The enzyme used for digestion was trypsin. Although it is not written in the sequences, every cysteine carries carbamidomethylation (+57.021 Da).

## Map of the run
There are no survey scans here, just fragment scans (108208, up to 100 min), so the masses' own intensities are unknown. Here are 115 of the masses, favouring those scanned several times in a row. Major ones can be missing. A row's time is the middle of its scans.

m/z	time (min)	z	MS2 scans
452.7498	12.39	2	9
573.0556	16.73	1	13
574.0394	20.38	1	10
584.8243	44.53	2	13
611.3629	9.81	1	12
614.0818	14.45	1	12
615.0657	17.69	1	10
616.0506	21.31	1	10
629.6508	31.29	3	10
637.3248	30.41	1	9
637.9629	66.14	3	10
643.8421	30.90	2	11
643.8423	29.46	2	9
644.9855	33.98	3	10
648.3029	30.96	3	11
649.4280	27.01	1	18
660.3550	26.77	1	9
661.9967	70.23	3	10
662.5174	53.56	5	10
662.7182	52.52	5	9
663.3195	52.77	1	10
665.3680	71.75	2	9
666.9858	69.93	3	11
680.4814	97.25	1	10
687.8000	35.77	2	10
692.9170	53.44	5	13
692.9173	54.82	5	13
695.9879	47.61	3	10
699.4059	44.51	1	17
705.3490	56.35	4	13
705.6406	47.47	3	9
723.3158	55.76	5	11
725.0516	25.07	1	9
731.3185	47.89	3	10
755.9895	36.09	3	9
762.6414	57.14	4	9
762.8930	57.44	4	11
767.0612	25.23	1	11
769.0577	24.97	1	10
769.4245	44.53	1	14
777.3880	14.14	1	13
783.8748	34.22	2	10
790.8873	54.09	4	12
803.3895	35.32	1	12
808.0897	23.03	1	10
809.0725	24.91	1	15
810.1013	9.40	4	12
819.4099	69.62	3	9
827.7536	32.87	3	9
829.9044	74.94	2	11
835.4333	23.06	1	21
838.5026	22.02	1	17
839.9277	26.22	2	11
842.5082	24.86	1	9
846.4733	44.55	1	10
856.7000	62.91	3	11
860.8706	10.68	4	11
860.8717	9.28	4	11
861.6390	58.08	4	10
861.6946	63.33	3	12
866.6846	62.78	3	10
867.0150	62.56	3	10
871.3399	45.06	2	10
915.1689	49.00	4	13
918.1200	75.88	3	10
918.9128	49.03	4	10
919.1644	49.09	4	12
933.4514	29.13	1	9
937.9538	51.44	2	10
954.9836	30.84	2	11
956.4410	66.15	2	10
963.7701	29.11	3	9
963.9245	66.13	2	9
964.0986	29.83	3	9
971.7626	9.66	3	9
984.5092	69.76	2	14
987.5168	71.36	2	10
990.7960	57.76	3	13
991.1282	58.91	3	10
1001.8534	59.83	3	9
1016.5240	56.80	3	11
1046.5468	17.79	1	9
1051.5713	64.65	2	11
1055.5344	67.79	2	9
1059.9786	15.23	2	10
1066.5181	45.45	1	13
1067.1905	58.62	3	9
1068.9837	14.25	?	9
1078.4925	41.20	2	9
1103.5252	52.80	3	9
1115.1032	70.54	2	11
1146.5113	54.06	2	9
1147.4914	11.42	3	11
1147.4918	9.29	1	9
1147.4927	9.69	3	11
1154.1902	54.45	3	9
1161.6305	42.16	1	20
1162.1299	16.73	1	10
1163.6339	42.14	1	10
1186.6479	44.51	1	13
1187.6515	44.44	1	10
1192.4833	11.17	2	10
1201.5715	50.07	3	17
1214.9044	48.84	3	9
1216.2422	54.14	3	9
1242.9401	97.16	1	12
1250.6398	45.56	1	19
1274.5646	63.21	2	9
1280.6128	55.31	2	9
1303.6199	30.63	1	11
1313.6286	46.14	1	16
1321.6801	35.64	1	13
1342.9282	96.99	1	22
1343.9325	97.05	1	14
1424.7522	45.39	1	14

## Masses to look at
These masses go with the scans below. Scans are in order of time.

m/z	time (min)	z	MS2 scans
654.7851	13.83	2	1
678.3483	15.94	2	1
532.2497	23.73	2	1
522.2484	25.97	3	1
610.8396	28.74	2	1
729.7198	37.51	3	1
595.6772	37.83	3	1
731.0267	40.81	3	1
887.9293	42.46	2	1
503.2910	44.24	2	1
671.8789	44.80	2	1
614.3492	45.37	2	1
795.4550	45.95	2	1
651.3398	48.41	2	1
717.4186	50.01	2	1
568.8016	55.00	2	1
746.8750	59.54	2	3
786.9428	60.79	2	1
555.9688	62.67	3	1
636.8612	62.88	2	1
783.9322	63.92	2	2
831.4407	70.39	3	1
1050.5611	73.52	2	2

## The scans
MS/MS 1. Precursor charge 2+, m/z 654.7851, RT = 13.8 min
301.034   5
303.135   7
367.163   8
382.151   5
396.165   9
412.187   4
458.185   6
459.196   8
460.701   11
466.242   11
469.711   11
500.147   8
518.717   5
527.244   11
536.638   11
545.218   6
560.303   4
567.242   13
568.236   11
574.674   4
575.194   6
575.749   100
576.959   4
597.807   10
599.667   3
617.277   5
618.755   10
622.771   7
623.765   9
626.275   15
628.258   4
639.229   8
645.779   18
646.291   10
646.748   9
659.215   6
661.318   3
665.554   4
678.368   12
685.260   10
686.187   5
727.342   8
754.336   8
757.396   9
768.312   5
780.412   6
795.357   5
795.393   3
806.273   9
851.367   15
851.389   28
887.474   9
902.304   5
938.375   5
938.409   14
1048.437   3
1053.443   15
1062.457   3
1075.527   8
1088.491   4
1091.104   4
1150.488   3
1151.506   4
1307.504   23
Top candidate: GTPDSPQCGFSR (99%)
Assigned peaks:
ion	m/z
b5	458.19
y8-H2O++	460.70
y4	466.24
y8++	469.71
y9-NH3++	518.72
y10-NH3++	567.24
y10++	575.75
y11-H2O++	617.28
y5	626.28
parent-H2O++	645.78
int. PDSPQC	685.26
y6	754.34
y7	851.39
y8	938.41
y9	1053.44
y10	1150.49

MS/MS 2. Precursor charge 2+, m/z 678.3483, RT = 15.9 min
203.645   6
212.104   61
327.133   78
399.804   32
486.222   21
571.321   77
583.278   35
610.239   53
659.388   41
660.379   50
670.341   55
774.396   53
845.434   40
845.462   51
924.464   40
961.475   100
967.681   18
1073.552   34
Top candidate: NPALDADADVAKR (90%)
Assigned peaks:
ion	m/z
b2	212.10
y5-NH3	571.32
y6	659.39
y7	774.40
y8	845.43
y10	1073.55

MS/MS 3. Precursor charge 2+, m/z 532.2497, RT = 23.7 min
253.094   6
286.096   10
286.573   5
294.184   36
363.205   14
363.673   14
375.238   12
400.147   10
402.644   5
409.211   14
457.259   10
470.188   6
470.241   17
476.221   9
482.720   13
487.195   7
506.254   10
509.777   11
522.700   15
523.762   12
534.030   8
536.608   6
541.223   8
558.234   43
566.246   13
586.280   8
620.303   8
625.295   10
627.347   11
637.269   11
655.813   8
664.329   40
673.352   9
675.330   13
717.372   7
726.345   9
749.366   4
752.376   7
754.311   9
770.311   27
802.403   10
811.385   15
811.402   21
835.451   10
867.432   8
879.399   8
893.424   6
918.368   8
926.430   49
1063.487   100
Top candidate: HDFSAPDFK (99%)
Assigned peaks:
ion	m/z
b2	253.09
y2	294.18
y3	409.21
b4	487.20
y4	506.25
b5	558.23
b6-H2O	637.27
y6	664.33
b7	770.31
y7	811.40
y8	926.43
parent	1063.49

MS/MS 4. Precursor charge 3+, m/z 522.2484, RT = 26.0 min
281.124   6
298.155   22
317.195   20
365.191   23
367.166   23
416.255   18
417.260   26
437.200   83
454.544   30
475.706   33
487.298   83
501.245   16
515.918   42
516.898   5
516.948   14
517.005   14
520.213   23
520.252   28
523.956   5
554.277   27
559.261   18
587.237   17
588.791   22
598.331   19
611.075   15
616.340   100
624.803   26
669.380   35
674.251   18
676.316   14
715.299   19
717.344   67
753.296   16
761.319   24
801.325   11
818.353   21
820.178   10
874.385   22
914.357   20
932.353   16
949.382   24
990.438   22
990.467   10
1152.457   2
Top candidate: MWKEEGGMEAVAAR (99%)
Assigned peaks:
ion	m/z
y3	317.20
y7-H2O++	365.19
y4	416.26
y5	487.30
y6-H2O	598.33
y6	616.34
y13++	717.34
b6	761.32
b7-NH3	801.33
b7	818.35
b8-NH3	932.35
b8	949.38
y10	990.47

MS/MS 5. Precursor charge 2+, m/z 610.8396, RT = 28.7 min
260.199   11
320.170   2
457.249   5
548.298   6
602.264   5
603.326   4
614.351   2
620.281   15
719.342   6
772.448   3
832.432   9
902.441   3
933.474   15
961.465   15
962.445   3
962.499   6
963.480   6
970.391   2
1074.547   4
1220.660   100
Top candidate: RYNADVIELK (99%)
Assigned peaks:
ion	m/z
y2	260.20
b2	320.17
b5-H2O	602.26
b5	620.28
b6	719.34
b7	832.43
a8	933.47
b8	961.47
b9	1074.55
parent	1220.66

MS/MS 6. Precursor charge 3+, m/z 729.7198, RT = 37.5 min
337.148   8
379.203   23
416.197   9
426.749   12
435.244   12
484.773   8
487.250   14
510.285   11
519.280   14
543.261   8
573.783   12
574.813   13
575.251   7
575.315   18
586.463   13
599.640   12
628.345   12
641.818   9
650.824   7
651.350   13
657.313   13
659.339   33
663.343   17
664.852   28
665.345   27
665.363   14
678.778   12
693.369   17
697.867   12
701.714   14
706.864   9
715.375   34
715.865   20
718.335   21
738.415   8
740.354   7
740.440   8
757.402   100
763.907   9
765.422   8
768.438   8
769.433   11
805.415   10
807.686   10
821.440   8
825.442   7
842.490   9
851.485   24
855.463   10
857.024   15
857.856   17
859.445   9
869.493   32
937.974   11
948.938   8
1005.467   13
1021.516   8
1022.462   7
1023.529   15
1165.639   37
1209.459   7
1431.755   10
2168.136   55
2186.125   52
Top candidate: LAQRPTTTPAQYTPWTPTR as its M+1 isotope (65%)
Assigned peaks:
ion	m/z
y6++	379.20
b8++	435.24
b10-H2O++	510.29
b11-NH3++	574.81
b11-NH3++ isotope	575.32
y11-NH3++	650.82
y11++	659.34
b12++	664.85
b13-NH3++	706.86
b13++	715.38
a7	740.44
y6	757.40
b14++	763.91
b7	768.44
b8-H2O	851.49
y15++	859.45
b8	869.49
y8	1021.52
b11	1165.64

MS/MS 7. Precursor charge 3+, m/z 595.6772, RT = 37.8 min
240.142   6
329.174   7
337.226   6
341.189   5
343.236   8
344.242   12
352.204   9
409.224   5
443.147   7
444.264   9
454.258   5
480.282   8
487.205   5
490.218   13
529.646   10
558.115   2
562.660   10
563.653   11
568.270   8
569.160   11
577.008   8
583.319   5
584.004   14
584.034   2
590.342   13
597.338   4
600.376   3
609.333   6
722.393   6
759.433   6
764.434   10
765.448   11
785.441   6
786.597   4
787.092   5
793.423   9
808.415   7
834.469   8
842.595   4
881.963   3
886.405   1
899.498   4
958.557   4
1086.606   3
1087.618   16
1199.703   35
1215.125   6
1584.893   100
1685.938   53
Top candidate: VTGSLQLQATDLSKPVK (99%)
Assigned peaks:
ion	m/z
y3	343.24
y8++	444.26
y14++	764.43
y16-H2O++	834.47
y9	958.56
y10	1086.61
y11	1199.70
y15	1584.89
y16	1685.94

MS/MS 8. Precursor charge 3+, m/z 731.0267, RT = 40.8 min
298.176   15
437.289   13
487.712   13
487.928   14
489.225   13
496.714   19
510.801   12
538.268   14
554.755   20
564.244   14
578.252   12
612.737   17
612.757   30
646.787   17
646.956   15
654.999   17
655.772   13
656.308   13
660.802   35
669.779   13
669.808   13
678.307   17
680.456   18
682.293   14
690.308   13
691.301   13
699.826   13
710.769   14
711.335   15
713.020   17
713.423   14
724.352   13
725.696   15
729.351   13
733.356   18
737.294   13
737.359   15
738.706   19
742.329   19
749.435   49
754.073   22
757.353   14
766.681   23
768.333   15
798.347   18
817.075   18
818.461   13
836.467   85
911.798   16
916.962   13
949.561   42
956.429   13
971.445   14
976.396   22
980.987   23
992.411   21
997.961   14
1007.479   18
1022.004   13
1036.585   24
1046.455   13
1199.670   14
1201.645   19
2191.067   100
Top candidate: TEQDSKDSTYSLSSTLTLSK (90%)
Assigned peaks:
ion	m/z
b9-H2O++	487.71
b9++	496.71
b10++	578.25
b11-H2O++	612.76
b12-NH3++	669.78
b12++	678.31
y7	749.44
y8-H2O	818.46
y8	836.47
y17++	916.96
y9	949.56
y18++	980.99
b9	992.41
y10	1036.59
y11	1199.67
parent	2191.07

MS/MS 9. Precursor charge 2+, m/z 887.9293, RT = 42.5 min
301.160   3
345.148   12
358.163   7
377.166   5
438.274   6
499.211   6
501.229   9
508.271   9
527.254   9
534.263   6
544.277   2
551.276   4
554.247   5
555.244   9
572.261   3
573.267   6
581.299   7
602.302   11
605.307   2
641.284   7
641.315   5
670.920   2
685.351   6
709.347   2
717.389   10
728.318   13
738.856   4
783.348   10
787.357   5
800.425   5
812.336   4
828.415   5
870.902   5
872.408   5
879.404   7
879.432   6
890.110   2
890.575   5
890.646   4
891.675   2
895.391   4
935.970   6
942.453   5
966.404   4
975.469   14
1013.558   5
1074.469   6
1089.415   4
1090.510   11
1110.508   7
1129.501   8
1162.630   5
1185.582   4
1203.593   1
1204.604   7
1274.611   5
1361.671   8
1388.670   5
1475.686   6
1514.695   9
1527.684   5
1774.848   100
Top candidate: DALNSALDEELARDDK (99%)
Assigned peaks:
ion	m/z
int. LDE	358.16
y3	377.17
b5	501.23
b6-H2O	554.25
b6-NH3	555.24
b6	572.26
y10++	602.30
b7	685.35
y6	717.39
b8-NH3	783.35
y7-H2O	828.42
parent-NH3++	879.40
y8	975.47
y9	1090.51
y10-H2O	1185.58
y10	1203.59
y11	1274.61
y12	1361.67
y13	1475.69
parent	1774.85

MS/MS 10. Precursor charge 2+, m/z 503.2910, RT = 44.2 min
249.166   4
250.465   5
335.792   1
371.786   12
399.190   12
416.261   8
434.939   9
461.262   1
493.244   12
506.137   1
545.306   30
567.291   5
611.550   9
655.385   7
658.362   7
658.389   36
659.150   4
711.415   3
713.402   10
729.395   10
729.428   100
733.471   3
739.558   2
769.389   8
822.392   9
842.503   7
Top candidate: YIAELLQR (80%)
Assigned peaks:
ion	m/z
y3	416.26
y5	658.39
y6-H2O	711.42
y6	729.43
y7	842.50

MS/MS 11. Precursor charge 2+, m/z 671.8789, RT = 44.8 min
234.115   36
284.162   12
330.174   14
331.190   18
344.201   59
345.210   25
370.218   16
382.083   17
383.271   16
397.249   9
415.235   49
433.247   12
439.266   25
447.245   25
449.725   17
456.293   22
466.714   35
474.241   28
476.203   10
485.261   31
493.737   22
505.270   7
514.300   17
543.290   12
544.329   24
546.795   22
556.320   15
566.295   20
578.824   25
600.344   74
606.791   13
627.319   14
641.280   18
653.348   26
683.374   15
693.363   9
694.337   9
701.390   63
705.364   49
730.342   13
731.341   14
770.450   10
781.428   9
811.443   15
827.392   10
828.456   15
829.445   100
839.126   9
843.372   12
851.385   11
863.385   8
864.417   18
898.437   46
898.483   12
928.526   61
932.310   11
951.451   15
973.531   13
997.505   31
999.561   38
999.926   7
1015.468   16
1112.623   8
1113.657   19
Top candidate: VMLAVQTGSPLAR (99%)
Assigned peaks:
ion	m/z
b3	344.20
b4	415.24
y4-NH3	439.27
y4	456.29
b5	514.30
y6	600.34
y7-H2O	683.37
y7	701.39
y8-H2O	811.44
y8	829.45
y9	928.53
y10	999.56
y11	1112.62

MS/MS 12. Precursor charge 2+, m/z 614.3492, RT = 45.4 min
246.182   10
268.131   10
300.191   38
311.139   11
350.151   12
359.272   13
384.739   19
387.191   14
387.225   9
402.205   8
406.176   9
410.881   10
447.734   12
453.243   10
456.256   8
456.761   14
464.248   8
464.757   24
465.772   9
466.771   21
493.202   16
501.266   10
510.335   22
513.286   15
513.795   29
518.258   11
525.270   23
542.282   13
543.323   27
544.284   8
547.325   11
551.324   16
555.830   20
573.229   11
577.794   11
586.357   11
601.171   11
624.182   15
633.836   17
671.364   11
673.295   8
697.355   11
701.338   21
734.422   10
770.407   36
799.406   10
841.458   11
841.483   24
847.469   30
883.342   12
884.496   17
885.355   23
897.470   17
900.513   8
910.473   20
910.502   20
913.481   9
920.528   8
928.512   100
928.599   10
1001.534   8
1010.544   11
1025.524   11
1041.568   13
Top candidate: VKSGELGGLSPLA (98%)
Assigned peaks:
ion	m/z
y3	300.19
y4	387.23
b10++	464.76
b5	501.27
b11++	513.29
b7	671.36
b9	841.48
a10	900.51
b10-H2O	910.50
y10	913.48
b10	928.51

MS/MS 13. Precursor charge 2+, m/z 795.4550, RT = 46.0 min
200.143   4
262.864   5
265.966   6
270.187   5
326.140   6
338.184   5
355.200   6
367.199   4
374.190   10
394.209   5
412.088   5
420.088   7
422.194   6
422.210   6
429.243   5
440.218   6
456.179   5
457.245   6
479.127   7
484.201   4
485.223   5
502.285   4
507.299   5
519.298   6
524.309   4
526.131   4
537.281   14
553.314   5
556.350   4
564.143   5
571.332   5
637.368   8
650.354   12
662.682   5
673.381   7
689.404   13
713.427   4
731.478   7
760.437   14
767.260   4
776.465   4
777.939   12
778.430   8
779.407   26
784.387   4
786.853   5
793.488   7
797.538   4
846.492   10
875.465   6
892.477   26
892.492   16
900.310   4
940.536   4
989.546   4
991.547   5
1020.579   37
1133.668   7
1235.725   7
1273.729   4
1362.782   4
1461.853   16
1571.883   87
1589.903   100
Top candidate: QVAGTLKLELAQYR (99%)
Assigned peaks:
ion	m/z
a2	200.14
y2	338.18
b5-NH3	440.22
b5	457.25
y8-NH3++	502.29
y4	537.28
y11-H2O++	637.37
y5	650.35
y12-NH3++	673.38
y6	779.41
b8-H2O	793.49
y7-NH3	875.47
y7	892.49
b9	940.54
y8	1020.58
y9	1133.67
y11-H2O	1273.73
y12	1362.78
y13	1461.85
parent	1589.90

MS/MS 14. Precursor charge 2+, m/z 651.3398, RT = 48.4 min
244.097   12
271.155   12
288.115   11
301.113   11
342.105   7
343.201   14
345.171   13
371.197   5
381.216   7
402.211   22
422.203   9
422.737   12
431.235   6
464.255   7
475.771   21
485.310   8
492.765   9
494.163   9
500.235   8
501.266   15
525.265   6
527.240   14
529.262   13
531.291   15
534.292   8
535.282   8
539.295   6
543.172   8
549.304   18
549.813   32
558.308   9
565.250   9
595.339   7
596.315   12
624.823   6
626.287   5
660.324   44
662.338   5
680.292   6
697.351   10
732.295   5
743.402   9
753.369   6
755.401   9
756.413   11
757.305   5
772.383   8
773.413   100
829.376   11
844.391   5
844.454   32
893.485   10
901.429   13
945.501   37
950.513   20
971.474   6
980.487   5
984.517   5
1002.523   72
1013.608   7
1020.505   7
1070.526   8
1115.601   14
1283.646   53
Top candidate: GELGTALEEAVGR (99%)
Assigned peaks:
ion	m/z
int. LGTA	343.20
y8++	422.74
y9-H2O++	464.26
y10-H2O++	492.77
a6	501.27
b6	529.26
y5	531.29
y11-H2O++	549.30
y11++	558.31
y6	660.32
b8-H2O	753.37
y7-H2O	755.40
y7	773.41
y8	844.45
y9	945.50
b10	971.47
y10-H2O	984.52
y10	1002.52
b11	1070.53
y11	1115.60

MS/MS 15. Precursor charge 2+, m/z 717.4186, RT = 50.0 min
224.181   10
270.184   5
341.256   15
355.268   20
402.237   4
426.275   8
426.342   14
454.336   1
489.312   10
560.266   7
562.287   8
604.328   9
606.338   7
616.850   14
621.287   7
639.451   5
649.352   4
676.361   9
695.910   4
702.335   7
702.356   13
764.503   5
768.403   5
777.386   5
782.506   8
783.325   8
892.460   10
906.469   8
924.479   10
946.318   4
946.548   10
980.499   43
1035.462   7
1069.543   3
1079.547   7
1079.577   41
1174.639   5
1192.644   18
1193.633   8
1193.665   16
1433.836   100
Top candidate: LKIVGGVYDLATGK (90%)
Assigned peaks:
ion	m/z
b3	355.27
a4	426.34
b4	454.34
y6	604.33
y10	980.50
y11	1079.58
y12-H2O	1174.64
y12	1192.64
parent	1433.84

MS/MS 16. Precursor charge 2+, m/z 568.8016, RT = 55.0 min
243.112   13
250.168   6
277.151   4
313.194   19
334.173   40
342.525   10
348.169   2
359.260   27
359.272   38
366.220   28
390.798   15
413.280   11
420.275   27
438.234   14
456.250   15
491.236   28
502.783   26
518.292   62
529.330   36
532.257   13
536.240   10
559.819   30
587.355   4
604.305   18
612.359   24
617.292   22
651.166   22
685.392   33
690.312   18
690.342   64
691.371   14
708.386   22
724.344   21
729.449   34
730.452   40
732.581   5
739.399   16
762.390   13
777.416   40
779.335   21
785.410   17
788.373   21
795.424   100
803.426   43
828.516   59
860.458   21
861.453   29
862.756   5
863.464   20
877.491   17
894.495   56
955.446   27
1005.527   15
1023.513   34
Top candidate: IYGISFPDPK (75%)
Assigned peaks:
ion	m/z
b2	277.15
b3	334.17
y4-H2O	438.23
y4	456.25
y6	690.34
y7-H2O	785.41
y7	803.43
y8	860.46
y9	1023.51

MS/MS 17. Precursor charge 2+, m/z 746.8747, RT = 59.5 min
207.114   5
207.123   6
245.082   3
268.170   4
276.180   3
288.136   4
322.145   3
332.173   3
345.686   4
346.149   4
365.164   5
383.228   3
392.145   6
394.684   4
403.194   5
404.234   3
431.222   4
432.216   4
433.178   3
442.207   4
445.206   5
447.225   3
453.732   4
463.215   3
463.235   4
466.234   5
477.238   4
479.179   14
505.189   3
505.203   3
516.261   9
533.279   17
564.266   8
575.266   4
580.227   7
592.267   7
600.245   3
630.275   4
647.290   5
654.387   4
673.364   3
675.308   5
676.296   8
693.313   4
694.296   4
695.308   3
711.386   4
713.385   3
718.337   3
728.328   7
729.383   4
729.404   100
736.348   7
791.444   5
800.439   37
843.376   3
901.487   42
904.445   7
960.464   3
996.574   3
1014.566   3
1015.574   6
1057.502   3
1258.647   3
Top candidate: SFEDLTAPVPNFR (99%)
Assigned peaks:
ion	m/z
a2	207.11
int. LTAP	383.23
int. FED	392.15
b4	479.18
y4-NH3	516.26
y4	533.28
a5	564.27
b5	592.27
b6-H2O	675.31
b6	693.31
y6	729.40
y7	800.44
b8-H2O	843.38
y8	901.49
b9	960.46
y9-H2O	996.57
y9	1014.57
b10	1057.50
y11	1258.65

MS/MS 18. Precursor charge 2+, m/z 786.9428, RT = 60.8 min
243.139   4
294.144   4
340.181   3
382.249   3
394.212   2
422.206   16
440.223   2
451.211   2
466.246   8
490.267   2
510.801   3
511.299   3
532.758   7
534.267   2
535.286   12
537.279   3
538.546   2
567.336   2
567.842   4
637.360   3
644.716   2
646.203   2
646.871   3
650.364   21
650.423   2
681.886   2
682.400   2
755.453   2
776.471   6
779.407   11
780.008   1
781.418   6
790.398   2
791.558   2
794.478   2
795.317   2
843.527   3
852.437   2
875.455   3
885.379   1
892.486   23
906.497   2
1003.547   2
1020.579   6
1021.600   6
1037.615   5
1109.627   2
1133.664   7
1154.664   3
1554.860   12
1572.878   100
Against scan 13, this peptide measures about 17.02 Da lighter. Shared peaks include that scan's y4, y5, y6, y7, y8 and y9.
Top candidate: [Gln->pyro-Glu]-QVAGTLKLELAQYR (99%)
Assigned peaks:
ion	m/z
b5-H2O	422.21
y3	466.25
y8++	510.80
y8++ isotope	511.30
b6-H2O	535.29
y4	537.28
y9++	567.34
y11-H2O++	637.36
y5	650.36
y12++	681.89
b8-H2O	776.47
y6	779.41
b8	794.48
y7-NH3	875.46
y7	892.49
b9-NH3	906.50
y8-NH3	1003.55
y8	1020.58
y9	1133.66
parent	1572.88

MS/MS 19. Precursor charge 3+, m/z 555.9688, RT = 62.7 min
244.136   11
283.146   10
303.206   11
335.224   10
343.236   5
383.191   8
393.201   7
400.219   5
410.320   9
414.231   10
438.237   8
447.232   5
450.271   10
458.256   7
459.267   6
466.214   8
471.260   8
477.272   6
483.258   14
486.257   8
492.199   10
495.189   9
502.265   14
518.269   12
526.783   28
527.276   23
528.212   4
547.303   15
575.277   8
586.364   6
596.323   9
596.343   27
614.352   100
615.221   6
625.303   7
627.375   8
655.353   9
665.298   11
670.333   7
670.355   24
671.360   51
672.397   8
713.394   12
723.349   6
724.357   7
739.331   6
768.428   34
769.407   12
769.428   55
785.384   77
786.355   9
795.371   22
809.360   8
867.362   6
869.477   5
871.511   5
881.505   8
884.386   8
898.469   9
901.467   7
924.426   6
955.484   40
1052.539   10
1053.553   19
Top candidate: KDGVTLPGIDGYFGVK (99%)
Assigned peaks:
ion	m/z
y3	303.21
b4-NH3	383.19
y7++	393.20
b4	400.22
y4	450.27
b5-H2O	483.26
b11-H2O++	518.27
y10++	526.78
b11++	527.28
b6-H2O	596.34
b6	614.35
y6	670.36
b8	768.43
y15++	769.41
y7	785.38
b9	881.51
y8	898.47
y9	955.48
y10	1052.54
b11	1053.55

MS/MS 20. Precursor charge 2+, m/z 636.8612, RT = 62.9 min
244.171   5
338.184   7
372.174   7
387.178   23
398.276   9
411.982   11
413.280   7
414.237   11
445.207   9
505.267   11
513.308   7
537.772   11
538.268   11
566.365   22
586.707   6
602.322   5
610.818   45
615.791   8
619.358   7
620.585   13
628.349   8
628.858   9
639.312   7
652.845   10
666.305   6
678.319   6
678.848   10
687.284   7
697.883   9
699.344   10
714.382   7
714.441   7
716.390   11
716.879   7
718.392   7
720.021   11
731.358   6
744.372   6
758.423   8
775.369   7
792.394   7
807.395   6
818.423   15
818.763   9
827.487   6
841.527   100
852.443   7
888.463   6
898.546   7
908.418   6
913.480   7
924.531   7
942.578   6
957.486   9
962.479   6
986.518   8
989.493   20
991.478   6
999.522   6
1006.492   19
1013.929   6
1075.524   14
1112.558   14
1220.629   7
Top candidate: MAGATPVFIPLR (65%)
Assigned peaks:
ion	m/z
parent-NH3++	628.35
b8	775.37
y7	841.53
b9	888.46
y8	942.58

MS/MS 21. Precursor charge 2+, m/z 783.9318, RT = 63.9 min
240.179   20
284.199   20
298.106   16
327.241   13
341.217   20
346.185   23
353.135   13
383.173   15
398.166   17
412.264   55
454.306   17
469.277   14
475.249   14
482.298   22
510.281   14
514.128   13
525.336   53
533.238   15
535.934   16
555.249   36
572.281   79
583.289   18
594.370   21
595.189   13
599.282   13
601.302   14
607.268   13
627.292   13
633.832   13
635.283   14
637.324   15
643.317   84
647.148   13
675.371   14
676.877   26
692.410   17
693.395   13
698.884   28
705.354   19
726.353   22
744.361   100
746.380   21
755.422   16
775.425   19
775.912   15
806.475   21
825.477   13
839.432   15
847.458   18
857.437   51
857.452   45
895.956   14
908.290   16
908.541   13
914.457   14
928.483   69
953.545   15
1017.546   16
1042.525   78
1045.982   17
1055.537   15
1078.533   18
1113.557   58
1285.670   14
Top candidate: GLIGLANALTAPEGNR (99%)
Assigned peaks:
ion	m/z
b3	284.20
b4	341.22
y3	346.19
int. PEGN	398.17
b5	454.31
b6	525.34
y5-NH3	555.25
y5	572.28
y13-NH3++	633.83
y6	643.32
b8-H2O	692.41
b8-NH3	693.40
y14++	698.88
y7-H2O	726.35
y7	744.36
y15++	755.42
parent-NH3++	775.43
b9-NH3	806.48
y8-H2O	839.43
y8	857.45
y9	928.48
y10	1042.53
y11	1113.56

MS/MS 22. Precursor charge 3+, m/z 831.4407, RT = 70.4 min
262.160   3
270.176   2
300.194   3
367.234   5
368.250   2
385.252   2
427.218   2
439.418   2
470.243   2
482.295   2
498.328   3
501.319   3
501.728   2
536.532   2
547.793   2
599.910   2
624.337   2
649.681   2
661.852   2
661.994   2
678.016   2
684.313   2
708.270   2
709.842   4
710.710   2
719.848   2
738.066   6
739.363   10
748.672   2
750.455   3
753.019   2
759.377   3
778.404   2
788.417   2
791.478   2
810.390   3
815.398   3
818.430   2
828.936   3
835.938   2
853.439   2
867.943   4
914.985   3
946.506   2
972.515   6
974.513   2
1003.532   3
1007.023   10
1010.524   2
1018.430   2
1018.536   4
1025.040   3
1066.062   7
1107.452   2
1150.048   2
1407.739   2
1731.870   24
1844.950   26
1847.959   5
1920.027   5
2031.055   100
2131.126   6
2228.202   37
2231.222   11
Top candidate: none found

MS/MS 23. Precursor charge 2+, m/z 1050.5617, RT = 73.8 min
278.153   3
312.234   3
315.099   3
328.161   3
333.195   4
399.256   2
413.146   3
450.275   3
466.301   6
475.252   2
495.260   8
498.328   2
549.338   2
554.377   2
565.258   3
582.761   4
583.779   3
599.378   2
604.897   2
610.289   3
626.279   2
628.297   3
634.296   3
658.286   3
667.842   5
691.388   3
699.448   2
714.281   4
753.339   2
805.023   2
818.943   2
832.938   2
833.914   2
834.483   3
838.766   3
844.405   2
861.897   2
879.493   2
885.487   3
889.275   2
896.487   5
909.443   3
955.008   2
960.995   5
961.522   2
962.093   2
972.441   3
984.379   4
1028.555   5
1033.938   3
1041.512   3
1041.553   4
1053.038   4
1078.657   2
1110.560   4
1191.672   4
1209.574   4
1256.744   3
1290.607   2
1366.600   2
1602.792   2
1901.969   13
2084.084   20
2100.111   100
Top candidate: VVSVLTVLHQDWLNGKEY (55%)
Assigned peaks:
ion	m/z
b5	498.33
b6	599.38
y5	610.29
y7	909.44
parent-H2O++	1041.55
b11	1191.67
y13	1602.79
y16	1901.97
parent	2100.11

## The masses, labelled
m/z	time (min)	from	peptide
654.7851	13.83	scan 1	GTPDSPQCGFSR
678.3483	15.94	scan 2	NPALDADADVAKR
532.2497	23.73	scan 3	HDFSAPDFK
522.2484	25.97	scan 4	MWKEEGGMEAVAAR
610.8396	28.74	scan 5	RYNADVIELK
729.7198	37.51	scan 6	LAQRPTTTPAQYTPWTPTR as its M+1 isotope (uncertain)
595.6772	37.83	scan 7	VTGSLQLQATDLSKPVK
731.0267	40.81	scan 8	TEQDSKDSTYSLSSTLTLSK
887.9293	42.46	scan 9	DALNSALDEELARDDK
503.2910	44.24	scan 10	YIAELLQR (uncertain)
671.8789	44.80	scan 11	VMLAVQTGSPLAR
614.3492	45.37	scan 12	VKSGELGGLSPLA
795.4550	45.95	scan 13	QVAGTLKLELAQYR
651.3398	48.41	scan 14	GELGTALEEAVGR
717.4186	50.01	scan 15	LKIVGGVYDLATGK
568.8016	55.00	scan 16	IYGISFPDPK (uncertain)
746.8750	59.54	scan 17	SFEDLTAPVPNFR
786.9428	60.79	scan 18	[Gln->pyro-Glu]-QVAGTLKLELAQYR
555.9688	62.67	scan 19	KDGVTLPGIDGYFGVK
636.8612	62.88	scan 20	MAGATPVFIPLR (uncertain)
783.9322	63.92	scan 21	GLIGLANALTAPEGNR
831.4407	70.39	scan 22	unknown
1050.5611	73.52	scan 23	VVSVLTVLHQDWLNGKEY (uncertain)